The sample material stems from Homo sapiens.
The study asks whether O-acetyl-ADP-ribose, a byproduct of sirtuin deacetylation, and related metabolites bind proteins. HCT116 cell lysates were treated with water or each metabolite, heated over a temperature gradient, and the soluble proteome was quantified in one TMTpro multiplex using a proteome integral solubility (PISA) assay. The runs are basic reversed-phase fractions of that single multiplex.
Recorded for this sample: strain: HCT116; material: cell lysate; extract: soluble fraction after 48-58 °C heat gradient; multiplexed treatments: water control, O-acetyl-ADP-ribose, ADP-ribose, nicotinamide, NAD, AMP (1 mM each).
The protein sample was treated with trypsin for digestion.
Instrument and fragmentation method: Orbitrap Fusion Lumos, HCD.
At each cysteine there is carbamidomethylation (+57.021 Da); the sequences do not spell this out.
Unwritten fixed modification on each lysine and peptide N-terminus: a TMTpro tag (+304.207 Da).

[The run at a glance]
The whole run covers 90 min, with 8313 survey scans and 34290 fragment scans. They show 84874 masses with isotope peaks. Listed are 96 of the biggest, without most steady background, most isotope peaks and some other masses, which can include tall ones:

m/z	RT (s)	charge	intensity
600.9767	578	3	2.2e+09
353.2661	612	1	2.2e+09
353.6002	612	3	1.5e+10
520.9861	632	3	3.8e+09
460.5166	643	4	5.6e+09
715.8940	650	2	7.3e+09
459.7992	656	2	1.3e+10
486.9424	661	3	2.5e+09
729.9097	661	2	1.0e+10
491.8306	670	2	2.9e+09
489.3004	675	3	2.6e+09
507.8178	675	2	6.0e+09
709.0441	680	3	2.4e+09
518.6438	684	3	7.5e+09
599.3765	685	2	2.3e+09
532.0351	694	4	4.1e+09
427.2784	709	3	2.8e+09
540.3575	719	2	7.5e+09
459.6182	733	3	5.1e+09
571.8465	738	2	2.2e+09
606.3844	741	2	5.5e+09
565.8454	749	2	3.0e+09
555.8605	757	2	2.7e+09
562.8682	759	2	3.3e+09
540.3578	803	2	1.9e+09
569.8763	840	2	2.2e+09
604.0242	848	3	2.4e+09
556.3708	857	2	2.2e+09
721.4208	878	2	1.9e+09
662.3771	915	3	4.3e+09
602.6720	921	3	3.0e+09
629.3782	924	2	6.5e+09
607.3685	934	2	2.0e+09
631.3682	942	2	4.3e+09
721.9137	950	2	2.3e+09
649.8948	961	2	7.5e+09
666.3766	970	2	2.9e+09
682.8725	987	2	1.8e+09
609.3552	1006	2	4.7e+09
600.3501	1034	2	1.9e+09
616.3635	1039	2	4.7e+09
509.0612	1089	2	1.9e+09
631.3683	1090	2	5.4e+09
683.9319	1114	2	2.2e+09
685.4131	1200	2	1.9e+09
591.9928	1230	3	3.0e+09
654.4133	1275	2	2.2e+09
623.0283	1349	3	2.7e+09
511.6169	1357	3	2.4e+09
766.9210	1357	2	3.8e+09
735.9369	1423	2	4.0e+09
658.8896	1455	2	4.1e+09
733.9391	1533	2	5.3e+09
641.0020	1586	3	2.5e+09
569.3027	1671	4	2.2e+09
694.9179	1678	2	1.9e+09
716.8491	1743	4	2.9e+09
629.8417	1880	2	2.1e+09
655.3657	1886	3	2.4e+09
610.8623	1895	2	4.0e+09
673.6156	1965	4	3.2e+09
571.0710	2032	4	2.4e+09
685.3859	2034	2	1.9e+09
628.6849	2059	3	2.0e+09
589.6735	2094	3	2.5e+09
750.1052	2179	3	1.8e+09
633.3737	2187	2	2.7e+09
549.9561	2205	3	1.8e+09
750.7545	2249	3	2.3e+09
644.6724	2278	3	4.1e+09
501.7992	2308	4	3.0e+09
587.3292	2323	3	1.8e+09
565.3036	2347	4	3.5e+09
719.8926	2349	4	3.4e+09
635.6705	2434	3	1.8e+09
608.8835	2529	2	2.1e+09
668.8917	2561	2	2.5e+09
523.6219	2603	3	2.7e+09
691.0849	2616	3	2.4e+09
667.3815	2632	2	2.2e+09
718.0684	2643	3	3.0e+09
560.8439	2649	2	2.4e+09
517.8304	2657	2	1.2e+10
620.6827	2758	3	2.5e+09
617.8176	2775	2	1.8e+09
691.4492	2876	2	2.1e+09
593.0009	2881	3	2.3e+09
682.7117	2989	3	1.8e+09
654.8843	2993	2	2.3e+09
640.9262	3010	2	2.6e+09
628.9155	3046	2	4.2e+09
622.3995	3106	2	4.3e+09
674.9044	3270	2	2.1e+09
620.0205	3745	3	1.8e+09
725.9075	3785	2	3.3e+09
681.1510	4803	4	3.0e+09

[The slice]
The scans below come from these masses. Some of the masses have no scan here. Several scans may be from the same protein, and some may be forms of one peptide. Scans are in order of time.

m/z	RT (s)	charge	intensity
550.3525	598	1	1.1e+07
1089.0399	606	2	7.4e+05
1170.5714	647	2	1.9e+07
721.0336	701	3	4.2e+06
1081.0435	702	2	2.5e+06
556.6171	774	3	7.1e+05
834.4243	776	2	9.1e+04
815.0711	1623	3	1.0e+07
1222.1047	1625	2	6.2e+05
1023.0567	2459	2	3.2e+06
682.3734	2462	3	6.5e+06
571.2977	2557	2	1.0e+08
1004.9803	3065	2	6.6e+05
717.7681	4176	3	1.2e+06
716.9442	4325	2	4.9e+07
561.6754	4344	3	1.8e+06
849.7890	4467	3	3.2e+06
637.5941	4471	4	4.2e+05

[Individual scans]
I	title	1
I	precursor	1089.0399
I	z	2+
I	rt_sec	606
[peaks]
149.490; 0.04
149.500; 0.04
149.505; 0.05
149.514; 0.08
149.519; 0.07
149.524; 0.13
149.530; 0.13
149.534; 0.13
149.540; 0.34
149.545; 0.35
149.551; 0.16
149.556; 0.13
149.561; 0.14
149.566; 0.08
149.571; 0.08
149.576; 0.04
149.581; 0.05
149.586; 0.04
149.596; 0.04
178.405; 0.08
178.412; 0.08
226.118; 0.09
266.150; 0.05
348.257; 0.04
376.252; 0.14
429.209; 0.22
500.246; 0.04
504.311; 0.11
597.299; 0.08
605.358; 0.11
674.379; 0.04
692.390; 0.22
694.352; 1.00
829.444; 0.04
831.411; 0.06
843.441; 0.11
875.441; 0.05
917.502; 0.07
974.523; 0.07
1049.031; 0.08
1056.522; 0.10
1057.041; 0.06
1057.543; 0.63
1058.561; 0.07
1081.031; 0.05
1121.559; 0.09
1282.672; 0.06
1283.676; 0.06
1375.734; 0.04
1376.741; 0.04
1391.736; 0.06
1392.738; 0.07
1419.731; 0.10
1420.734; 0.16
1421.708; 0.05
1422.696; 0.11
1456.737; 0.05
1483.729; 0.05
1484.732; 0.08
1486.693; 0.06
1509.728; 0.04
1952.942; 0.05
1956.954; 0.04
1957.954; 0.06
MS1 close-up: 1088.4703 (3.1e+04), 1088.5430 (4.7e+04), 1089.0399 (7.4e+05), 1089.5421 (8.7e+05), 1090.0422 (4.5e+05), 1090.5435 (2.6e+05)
Call: AQTSPQGM(+15.99)PQHPPAPQGQ
P(correct): 99%
Protein: Far upstream element-binding protein 1 (FUBP1, Q96AE4)
Explained peaks: y4 = 429.209; y5 = 500.246; y6 = 597.299; y7 = 694.352; y8 = 831.411; y10 = 1056.522; b1 = 376.252; b2 = 504.311; b3 = 605.358; b4 = 692.390; b6 = 917.502; b7 = 974.523; b8 = 1121.559; b11 = 1483.729; b4-H2O = 674.379; b10-CH4SO = 1282.672; b11-CH4SO = 1419.731; b16-NH3 = 1956.954; a1 = 348.257; precursor-CH4SO++ = 1057.041; PPA internal = 266.150; b10-CH4SO iso1 = 1283.676; b11-CH4SO iso1 = 1420.734; b11 iso1 = 1484.732; b16-NH3 iso1 = 1957.954

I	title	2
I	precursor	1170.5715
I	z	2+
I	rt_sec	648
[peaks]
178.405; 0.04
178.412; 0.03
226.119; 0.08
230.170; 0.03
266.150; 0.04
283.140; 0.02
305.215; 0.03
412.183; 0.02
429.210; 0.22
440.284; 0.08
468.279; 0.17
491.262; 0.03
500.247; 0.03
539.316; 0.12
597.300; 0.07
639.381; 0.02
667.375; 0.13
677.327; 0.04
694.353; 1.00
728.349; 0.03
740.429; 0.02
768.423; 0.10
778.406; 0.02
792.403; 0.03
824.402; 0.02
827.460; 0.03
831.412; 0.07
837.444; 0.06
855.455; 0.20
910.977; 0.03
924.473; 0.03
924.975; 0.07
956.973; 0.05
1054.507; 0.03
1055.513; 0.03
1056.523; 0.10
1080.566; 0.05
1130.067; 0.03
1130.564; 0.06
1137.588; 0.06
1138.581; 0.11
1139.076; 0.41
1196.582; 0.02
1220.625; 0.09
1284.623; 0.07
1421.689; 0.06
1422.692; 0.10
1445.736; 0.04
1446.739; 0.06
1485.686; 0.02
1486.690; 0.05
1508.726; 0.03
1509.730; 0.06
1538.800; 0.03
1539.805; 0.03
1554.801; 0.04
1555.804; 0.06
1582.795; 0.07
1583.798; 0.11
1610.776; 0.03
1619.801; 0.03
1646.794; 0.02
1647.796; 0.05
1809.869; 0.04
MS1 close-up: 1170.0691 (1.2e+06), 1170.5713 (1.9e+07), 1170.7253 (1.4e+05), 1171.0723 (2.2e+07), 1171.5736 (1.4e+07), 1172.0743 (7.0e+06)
Relative to scan 1, this peptide measures about 163.06 Da heavier. Recurring here: that scan's y4, y5, y6, y7, y8 and y10. Shifted by that mass: scan 1's b1 to 539.316 (b2 here), b2 to 667.375 (b3 here), b3 to 768.423 (b4 here), b4 to 855.455 (b5 here), b6 to 1080.566 (b7 here).
Call: YAQTSPQGM(+15.99)PQHPPAPQGQ
P(correct): 99%
Protein: Far upstream element-binding protein 1 (FUBP1, Q96AE4)
Explained peaks: y4 = 429.210; y5 = 500.247; y6 = 597.300; y7 = 694.353; y8 = 831.412; y10 = 1056.523; y14 = 1485.686; b1 = 468.279; b2 = 539.316; b3 = 667.375; b4 = 768.423; b5 = 855.455; b7 = 1080.566; b8 = 1137.588; b9 = 1284.623; b11 = 1509.730; b12 = 1646.794; y4-NH3 = 412.183; y7-NH3 = 677.327; y12-CH4SO = 1196.582; y14-CH4SO = 1421.689; y15-CH4SO = 1508.726; b5-H2O = 837.444; b9-CH4SO = 1220.625; b11-CH4SO = 1445.736; b12-CH4SO = 1582.795; a1 = 440.284; a3 = 639.381; a4 = 740.429; a5 = 827.460; precursor-CH4SO++ = 1138.581; PQ internal = 226.119; PPA internal = 266.150; PQG internal = 283.140; PPAPQ internal = 491.262; intact tag = 305.215; y14-CH4SO iso1 = 1422.692; b11-CH4SO iso1 = 1446.739; b12-CH4SO iso1 = 1583.798; b12 iso1 = 1647.796

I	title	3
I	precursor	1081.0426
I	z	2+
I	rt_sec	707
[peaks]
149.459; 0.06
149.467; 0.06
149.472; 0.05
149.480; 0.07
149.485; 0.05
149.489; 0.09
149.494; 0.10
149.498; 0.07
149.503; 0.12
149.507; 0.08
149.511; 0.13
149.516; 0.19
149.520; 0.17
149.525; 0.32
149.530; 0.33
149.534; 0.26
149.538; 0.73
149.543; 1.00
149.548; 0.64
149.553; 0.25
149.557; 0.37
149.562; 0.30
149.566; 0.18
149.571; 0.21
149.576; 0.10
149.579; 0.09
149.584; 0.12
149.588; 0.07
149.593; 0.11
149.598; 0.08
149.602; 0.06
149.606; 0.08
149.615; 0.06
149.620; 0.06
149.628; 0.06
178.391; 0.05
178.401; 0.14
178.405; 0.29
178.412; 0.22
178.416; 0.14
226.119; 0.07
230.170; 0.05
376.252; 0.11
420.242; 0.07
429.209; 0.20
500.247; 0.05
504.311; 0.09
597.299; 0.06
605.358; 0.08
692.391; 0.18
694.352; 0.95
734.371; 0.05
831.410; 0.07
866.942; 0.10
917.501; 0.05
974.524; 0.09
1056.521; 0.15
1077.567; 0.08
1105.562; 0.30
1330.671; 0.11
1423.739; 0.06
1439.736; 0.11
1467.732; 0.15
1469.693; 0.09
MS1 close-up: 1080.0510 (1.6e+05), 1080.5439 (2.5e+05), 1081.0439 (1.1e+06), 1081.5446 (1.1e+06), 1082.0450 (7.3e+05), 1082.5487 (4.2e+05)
Compared with scan 1, the neutral mass is about 15.99 Da lighter. Shared peaks include scan 1's b6, b7, y4, y5, y6, y7, y8 and y10. Moved by the same mass: scan 1's b8 to 1105.562, b11 to 1467.732.
Call: AQTSPQGMPQHPPAPQGQ
P(correct): 99%
Protein: Far upstream element-binding protein 1 (FUBP1, Q96AE4)
Explained peaks: y4 = 429.209; y5 = 500.247; y6 = 597.299; y7 = 694.352; y8 = 831.410; y10 = 1056.521; y14 = 1469.693; b1 = 376.252; b2 = 504.311; b3 = 605.358; b4 = 692.391; b6 = 917.501; b7 = 974.524; b8 = 1105.562; b10 = 1330.671; b11 = 1467.732; b11++ = 734.371; b14++ = 866.942; a8 = 1077.567; a11 = 1439.736

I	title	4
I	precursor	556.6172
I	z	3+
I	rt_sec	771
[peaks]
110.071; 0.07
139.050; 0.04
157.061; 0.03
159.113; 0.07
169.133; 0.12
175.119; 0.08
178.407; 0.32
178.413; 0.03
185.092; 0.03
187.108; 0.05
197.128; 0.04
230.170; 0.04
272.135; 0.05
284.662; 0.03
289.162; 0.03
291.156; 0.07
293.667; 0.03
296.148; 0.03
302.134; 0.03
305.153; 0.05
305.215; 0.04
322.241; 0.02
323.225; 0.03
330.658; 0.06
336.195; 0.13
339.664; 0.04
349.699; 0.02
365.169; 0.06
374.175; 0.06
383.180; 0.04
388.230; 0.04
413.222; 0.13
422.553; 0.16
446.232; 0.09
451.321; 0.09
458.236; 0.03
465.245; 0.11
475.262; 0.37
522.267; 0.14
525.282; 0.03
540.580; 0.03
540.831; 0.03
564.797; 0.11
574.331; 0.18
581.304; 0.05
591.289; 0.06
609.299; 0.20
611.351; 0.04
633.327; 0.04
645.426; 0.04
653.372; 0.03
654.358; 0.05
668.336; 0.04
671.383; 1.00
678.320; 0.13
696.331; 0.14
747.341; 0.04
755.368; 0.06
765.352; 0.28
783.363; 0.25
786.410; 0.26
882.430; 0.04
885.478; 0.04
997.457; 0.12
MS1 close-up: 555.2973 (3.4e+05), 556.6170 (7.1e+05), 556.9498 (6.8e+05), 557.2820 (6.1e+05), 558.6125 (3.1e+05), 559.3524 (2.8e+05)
Call: CGSSSVDPVSVNR
P(correct): 99%
Protein: Aryl hydrocarbon receptor nuclear translocator (ARNT, P27540)
Explained peaks: y1 = 175.119; y2 = 289.162; y3 = 388.230; y4 = 475.262; y5 = 574.331; y6 = 671.383; y6++ = 336.195; y7 = 786.410; y8 = 885.478; b1 = 465.245; b2 = 522.267; b3 = 609.299; b4 = 696.331; b5 = 783.363; b6 = 882.430; b7 = 997.457; y2-NH3 = 272.135; y4-NH3 = 458.236; y6-H2O = 653.372; y6-NH3 = 654.358; b3-H2O = 591.289; b4-H2O = 678.320; b5-H2O = 765.352; a3 = 581.304; a4 = 668.336; a5 = 755.368; SV-CO internal = 159.113; PV-CO internal = 169.133; SV internal = 187.108; PV internal = 197.128; SVD internal = 302.134; intact tag = 305.215

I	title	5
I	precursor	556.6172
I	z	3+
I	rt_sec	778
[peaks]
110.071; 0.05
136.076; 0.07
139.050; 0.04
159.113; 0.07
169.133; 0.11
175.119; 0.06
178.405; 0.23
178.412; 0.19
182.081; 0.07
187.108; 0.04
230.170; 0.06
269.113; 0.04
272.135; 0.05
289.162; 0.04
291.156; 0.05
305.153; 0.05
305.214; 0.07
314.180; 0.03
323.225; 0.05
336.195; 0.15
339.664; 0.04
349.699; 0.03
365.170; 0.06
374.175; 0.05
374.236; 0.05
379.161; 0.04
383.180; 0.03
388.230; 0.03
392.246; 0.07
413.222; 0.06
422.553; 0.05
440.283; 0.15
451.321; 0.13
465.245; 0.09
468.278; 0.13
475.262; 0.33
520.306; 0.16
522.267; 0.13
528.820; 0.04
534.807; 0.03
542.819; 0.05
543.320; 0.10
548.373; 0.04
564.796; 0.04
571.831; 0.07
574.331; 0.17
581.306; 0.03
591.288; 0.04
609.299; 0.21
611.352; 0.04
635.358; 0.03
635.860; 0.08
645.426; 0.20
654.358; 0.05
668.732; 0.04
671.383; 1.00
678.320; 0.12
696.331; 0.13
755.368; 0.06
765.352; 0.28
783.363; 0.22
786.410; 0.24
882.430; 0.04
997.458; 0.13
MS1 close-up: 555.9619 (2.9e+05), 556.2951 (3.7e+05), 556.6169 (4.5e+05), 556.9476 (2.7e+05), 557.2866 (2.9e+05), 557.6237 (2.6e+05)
Same precursor as scan 4 and at about the same time. Recurring here: that scan's y1, y2, y3, y4, y5, y6, y6++ and y7.
Call: CGSSSVDPVSVNR
P(correct): 99%
Protein: Aryl hydrocarbon receptor nuclear translocator (ARNT, P27540)
Explained peaks: y1 = 175.119; y2 = 289.162; y3 = 388.230; y4 = 475.262; y5 = 574.331; y6 = 671.383; y6++ = 336.195; y7 = 786.410; b1 = 465.245; b2 = 522.267; b3 = 609.299; b4 = 696.331; b5 = 783.363; b6 = 882.430; b7 = 997.458; y2-NH3 = 272.135; y6-NH3 = 654.358; b3-H2O = 591.288; b4-H2O = 678.320; b5-H2O = 765.352; a3 = 581.306; a5 = 755.368; SV-CO internal = 159.113; SV internal = 187.108; intact tag = 305.214

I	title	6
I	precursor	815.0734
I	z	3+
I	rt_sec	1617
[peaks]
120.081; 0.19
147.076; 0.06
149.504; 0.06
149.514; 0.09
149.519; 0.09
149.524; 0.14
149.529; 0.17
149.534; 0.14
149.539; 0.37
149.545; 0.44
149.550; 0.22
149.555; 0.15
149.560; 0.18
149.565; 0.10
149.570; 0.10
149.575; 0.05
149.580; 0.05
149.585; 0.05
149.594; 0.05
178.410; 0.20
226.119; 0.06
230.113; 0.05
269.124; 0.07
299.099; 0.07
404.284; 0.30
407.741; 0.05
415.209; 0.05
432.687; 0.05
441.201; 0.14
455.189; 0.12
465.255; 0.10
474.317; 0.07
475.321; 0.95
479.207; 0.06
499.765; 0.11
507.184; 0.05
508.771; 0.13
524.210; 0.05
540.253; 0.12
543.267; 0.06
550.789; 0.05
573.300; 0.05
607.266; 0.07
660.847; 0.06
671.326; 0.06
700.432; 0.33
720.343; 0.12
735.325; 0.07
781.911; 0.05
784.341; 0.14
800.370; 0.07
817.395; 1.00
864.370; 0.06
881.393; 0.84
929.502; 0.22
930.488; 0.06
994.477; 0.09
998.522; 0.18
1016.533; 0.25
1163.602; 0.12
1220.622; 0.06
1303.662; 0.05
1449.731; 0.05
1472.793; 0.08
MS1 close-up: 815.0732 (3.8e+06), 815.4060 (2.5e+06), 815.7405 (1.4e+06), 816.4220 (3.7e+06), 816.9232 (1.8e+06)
Call: VAPQNDSFGTQLPPM(+15.99)HQQQ
P(correct): 98%
Protein: Far upstream element-binding protein 1 (FUBP1, Q96AE4)
Explained peaks: y1 = 147.076; y4 = 540.253; y6 = 784.341; y7 = 881.393; y7++ = 441.201; y8 = 994.477; b1 = 404.284; b2 = 475.321; b4 = 700.432; b6 = 929.502; b7 = 1016.533; b8 = 1163.602; b9 = 1220.622; b11 = 1449.731; y6-CH4SO = 720.343; y7-CH4SO = 817.395; y7-NH3 = 864.370; y7-NH3++ = 432.687; b7-H2O = 998.522; b10-H2O = 1303.662; PQ internal = 226.119; TQ internal = 230.113; PQND internal = 455.189; PPM(+15.99)H internal = 479.207; PPM(+15.99)HQ internal = 607.266; PPM(+15.99)HQQ internal = 735.325; immonium F = 120.081

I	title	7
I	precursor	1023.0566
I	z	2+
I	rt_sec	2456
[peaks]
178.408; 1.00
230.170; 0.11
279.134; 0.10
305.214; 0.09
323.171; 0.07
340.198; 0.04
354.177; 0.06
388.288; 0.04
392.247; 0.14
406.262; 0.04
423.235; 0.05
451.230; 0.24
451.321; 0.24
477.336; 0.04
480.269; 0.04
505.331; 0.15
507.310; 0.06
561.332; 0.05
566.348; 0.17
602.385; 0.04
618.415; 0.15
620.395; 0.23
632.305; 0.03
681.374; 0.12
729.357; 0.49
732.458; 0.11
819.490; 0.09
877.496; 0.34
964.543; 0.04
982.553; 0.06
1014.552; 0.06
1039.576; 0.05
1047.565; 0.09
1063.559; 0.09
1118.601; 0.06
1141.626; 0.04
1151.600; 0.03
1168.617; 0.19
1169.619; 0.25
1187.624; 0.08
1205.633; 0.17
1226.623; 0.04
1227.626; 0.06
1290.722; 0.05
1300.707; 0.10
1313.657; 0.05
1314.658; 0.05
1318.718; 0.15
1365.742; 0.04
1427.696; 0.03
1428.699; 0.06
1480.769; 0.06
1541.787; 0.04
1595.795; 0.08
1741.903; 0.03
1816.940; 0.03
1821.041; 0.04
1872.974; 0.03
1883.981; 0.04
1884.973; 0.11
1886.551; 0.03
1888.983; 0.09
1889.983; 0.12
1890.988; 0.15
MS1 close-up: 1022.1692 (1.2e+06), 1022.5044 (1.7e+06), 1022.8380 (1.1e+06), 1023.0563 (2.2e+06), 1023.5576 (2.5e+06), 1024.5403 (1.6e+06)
Call: SLLNSYGEPVDDK
P(correct): 99%
Protein: Dynamin-1-like protein (DNM1L, O00429)
Explained peaks: y1 = 451.321; y2 = 566.348; y3 = 681.374; y5 = 877.496; y7 = 1063.559; y8 = 1226.623; y9 = 1313.657; y10 = 1427.696; b1 = 392.247; b2 = 505.331; b3 = 618.415; b4 = 732.458; b5 = 819.490; b6 = 982.553; b7 = 1039.576; b8 = 1168.617; b6-H2O = 964.543; b8-NH3 = 1151.600; a2 = 477.336; precursor-NH3++ = 1014.552; intact tag = 305.214; b8 iso1 = 1169.619; y9 iso1 = 1314.658

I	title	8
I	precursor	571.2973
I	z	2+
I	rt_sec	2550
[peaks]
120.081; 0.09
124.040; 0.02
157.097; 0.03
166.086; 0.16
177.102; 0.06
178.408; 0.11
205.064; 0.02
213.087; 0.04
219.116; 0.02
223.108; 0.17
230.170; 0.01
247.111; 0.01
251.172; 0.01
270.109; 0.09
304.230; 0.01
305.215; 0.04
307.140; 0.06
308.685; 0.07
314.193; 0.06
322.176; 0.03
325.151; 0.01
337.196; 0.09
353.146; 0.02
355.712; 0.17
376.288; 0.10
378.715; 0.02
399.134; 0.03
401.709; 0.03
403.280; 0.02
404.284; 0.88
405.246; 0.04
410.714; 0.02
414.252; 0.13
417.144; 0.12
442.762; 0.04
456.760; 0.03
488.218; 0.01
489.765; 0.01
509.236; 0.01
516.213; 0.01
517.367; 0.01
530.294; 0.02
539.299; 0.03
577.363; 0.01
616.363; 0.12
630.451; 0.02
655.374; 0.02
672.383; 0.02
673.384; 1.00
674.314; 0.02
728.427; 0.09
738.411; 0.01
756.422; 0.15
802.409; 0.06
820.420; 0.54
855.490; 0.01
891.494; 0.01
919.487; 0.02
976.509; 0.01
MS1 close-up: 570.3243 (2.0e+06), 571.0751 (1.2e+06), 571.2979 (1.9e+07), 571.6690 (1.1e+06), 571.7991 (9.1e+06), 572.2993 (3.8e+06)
Call: VPDGM(+15.99)VGF
P(correct): 99%
Protein: Far upstream element-binding protein 1 (FUBP1, Q96AE4)
Explained peaks: y1 = 166.086; y2 = 223.108; y3 = 322.176; b1 = 404.284; b3 = 616.363; b4 = 673.384; b5 = 820.420; b6 = 919.487; b7 = 976.509; y7-CH4SO = 674.314; b4-H2O = 655.374; b5-CH4SO = 756.422; b5-H2O = 802.409; b6-CH4SO = 855.490; a1 = 376.288; a6 = 891.494; precursor-CH4SO++ = 539.299; VG internal = 157.097; GM(+15.99) internal = 205.064; PD internal = 213.087; M(+15.99)V-CO internal = 219.116; M(+15.99)V internal = 247.111; PDG internal = 270.109; PDGM(+15.99) internal = 417.144; PDGM(+15.99)V internal = 516.213; immonium F = 120.081; intact tag = 305.215

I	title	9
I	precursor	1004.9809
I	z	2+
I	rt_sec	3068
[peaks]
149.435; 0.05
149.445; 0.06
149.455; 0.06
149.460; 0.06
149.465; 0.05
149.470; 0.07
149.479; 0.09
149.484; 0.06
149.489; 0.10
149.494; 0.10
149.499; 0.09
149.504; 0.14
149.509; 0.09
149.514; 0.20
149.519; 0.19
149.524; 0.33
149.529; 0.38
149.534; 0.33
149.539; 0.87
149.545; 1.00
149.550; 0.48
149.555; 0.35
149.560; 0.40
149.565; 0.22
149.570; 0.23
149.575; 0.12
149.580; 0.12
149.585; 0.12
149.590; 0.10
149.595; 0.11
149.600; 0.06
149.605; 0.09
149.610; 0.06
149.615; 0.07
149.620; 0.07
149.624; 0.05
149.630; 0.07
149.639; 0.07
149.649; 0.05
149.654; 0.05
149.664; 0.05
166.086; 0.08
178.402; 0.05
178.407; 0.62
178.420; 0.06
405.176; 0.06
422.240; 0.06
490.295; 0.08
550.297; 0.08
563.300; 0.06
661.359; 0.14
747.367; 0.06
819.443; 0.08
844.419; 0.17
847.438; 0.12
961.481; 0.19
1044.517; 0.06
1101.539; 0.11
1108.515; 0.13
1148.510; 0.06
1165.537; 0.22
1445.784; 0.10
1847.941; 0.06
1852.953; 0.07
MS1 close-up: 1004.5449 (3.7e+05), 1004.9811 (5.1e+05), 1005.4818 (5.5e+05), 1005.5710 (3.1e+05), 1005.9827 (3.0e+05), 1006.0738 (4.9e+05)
Call: GQGNWNM(+15.99)GPPGGLQEF
P(correct): 90%
Protein: Far upstream element-binding protein 1 (FUBP1, Q96AE4)
Explained peaks: y1 = 166.086; y7 = 747.367; y8 = 844.419; b2 = 490.295; b4 = 661.359; b5 = 847.438; b6 = 961.481; b7 = 1108.515; b8 = 1165.537; y3-H2O = 405.176; b7-CH4SO = 1044.517; b8-CH4SO = 1101.539; b8-NH3 = 1148.510; a5 = 819.443

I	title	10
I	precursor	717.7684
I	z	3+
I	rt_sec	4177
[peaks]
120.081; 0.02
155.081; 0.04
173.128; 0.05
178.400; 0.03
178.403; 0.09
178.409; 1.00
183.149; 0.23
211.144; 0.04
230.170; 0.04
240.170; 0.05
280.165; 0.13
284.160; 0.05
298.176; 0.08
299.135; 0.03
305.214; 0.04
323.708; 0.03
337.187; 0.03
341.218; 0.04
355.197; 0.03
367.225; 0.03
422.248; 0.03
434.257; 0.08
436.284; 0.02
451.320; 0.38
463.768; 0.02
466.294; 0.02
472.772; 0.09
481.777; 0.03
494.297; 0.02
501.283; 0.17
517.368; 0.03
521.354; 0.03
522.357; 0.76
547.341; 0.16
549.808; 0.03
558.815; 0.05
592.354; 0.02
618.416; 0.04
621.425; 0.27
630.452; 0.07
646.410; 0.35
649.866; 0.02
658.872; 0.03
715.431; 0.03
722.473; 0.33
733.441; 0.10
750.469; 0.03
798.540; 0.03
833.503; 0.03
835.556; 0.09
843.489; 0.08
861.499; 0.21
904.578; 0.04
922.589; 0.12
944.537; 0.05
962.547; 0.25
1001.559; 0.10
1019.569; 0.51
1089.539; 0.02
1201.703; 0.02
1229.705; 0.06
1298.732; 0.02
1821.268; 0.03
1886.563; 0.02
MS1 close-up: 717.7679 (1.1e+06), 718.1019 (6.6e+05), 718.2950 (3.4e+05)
Call: EIVSQTGPISLTVAK
P(correct): 99%
Protein: Putative segment polarity protein dishevelled homolog DVL1P1 (DVL1P1, P54792) (or a close relative)
Explained peaks: y1 = 451.320; y2 = 522.357; y3 = 621.425; y4 = 722.473; y5 = 835.556; y6 = 922.589; b1 = 434.257; b2 = 547.341; b3 = 646.410; b4 = 733.441; b5 = 861.499; b6 = 962.547; b7 = 1019.569; b9 = 1229.705; y6-H2O = 904.578; b4-H2O = 715.431; b5-H2O = 843.489; b6-H2O = 944.537; b7-H2O = 1001.559; b10-H2O = 1298.732; a3 = 618.416; a5 = 833.503; a9 = 1201.703; GP internal = 155.081; PI-CO internal = 183.149; PI internal = 211.144; PIS-H2O internal = 280.165; PIS internal = 298.176; GPIS internal = 355.197; intact tag = 305.214

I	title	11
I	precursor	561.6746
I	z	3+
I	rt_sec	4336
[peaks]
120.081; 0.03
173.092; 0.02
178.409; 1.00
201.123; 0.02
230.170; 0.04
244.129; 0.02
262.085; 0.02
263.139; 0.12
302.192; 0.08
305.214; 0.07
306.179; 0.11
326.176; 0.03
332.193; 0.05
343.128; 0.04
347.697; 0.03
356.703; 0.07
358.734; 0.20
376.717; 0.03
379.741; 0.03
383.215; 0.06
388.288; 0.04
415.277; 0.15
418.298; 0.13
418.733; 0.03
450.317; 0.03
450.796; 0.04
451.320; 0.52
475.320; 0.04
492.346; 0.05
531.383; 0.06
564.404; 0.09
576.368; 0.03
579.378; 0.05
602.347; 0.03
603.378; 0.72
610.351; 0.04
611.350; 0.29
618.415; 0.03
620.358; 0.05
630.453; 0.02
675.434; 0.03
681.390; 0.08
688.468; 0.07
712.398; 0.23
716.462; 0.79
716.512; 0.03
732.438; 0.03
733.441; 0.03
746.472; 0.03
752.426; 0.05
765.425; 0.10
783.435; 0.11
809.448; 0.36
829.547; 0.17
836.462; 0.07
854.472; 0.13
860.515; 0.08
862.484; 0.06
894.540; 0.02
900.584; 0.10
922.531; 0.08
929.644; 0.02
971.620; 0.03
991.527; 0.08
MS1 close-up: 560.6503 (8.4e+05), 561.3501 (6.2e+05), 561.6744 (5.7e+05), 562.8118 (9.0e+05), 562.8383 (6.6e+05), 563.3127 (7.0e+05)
Call: LGQLLAATCK
P(correct): 99%
Protein: Integrator complex subunit 8 (INTS8, Q75QN2)
Explained peaks: y1 = 451.320; y2 = 611.350; y2++ = 306.179; y3 = 712.398; y3++ = 356.703; y4 = 783.435; y5 = 854.472; b1 = 418.298; b2 = 475.320; b3 = 603.378; b4 = 716.462; b5 = 829.547; b6 = 900.584; b7 = 971.620; y3-H2O++ = 347.697; y4-H2O = 765.425; y4-H2O++ = 383.215; y5-H2O = 836.462; y5-H2O++ = 418.733; a4 = 688.468; AT internal = 173.092; AAT internal = 244.129; TC internal = 262.085; intact tag = 305.214

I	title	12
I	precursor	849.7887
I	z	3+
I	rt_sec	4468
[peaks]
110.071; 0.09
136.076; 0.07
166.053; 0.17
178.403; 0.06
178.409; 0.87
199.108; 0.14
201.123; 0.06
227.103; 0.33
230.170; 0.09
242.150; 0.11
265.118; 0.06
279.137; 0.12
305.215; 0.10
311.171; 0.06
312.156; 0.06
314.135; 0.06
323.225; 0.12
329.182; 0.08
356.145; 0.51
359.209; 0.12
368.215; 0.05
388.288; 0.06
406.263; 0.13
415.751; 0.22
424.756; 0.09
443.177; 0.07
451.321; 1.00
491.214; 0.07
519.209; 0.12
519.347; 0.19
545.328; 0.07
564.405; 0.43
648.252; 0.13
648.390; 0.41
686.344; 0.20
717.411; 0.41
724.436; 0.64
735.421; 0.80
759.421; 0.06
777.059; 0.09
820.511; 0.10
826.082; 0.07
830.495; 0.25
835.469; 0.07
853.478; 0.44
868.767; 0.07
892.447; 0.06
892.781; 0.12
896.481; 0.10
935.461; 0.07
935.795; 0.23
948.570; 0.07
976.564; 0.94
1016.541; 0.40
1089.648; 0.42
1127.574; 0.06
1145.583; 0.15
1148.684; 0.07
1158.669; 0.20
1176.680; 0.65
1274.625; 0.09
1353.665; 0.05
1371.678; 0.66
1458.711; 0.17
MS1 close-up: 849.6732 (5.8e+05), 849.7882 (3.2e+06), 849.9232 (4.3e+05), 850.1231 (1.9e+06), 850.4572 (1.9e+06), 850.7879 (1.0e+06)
Call: TIESIQLSPEEYECLK
P(correct): 99%
Protein: Mitochondrial ribonuclease P catalytic subunit (PRORP, O15091)
Explained peaks: y1 = 451.321; y2 = 564.405; y3 = 724.436; y4 = 853.478; y5 = 1016.541; y6 = 1145.583; y7 = 1274.625; y8 = 1371.678; y8++ = 686.344; y9 = 1458.711; b1 = 406.263; b2 = 519.347; b3 = 648.390; b4 = 735.421; b6 = 976.564; b7 = 1089.648; b8 = 1176.680; y4-H2O = 835.469; y6-H2O = 1127.574; y8-H2O = 1353.665; b4-H2O = 717.411; b5-H2O = 830.495; b8-H2O = 1158.669; a6 = 948.570; a8 = 1148.684; PE-CO internal = 199.108; SI internal = 201.123; PE internal = 227.103; IQ internal = 242.150; SIQ-H2O internal = 311.171; SPE internal = 314.135; SIQ internal = 329.182; PEE internal = 356.145; SPEE internal = 443.177; PEEY internal = 519.209; PEEYE internal = 648.252; immonium Y = 136.076; intact tag = 305.215

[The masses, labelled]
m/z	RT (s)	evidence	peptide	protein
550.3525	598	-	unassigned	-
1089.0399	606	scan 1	AQTSPQGM(+15.99)PQHPPAPQGQ	FUBP1
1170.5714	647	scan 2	YAQTSPQGM(+15.99)PQHPPAPQGQ	FUBP1
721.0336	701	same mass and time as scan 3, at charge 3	AQTSPQGMPQHPPAPQGQ	FUBP1
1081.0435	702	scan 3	AQTSPQGMPQHPPAPQGQ	FUBP1
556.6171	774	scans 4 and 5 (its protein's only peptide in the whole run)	CGSSSVDPVSVNR	ARNT (rests on one peptide)
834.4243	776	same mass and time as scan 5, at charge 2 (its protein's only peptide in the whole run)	CGSSSVDPVSVNR	ARNT (rests on one peptide)
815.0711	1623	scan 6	VAPQNDSFGTQLPPM(+15.99)HQQQ	FUBP1
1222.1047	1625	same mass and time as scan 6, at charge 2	VAPQNDSFGTQLPPM(+15.99)HQQQ	FUBP1
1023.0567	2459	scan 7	SLLNSYGEPVDDK	DNM1L
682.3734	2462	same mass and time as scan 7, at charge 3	SLLNSYGEPVDDK	DNM1L
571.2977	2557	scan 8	VPDGM(+15.99)VGF	FUBP1
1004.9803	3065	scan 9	GQGNWNM(+15.99)GPPGGLQEF	FUBP1
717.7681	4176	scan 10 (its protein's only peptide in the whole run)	EIVSQTGPISLTVAK	DVL1P1 (or a close relative) (rests on one peptide)
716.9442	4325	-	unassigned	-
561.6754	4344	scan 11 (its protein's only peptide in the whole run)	LGQLLAATCK	INTS8 (rests on one peptide)
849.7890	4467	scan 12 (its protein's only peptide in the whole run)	TIESIQLSPEEYECLK	PRORP (rests on one peptide)
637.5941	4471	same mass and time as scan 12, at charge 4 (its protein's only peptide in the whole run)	TIESIQLSPEEYECLK	PRORP (rests on one peptide)

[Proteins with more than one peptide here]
- Scans 1, 2, 3, 6, 8 and 9: 5 peptides of Far upstream element-binding protein 1 (FUBP1, Q96AE4). These scans cover residues 78-96, 107-114, 364-379 and 626-644 of its 644 residues.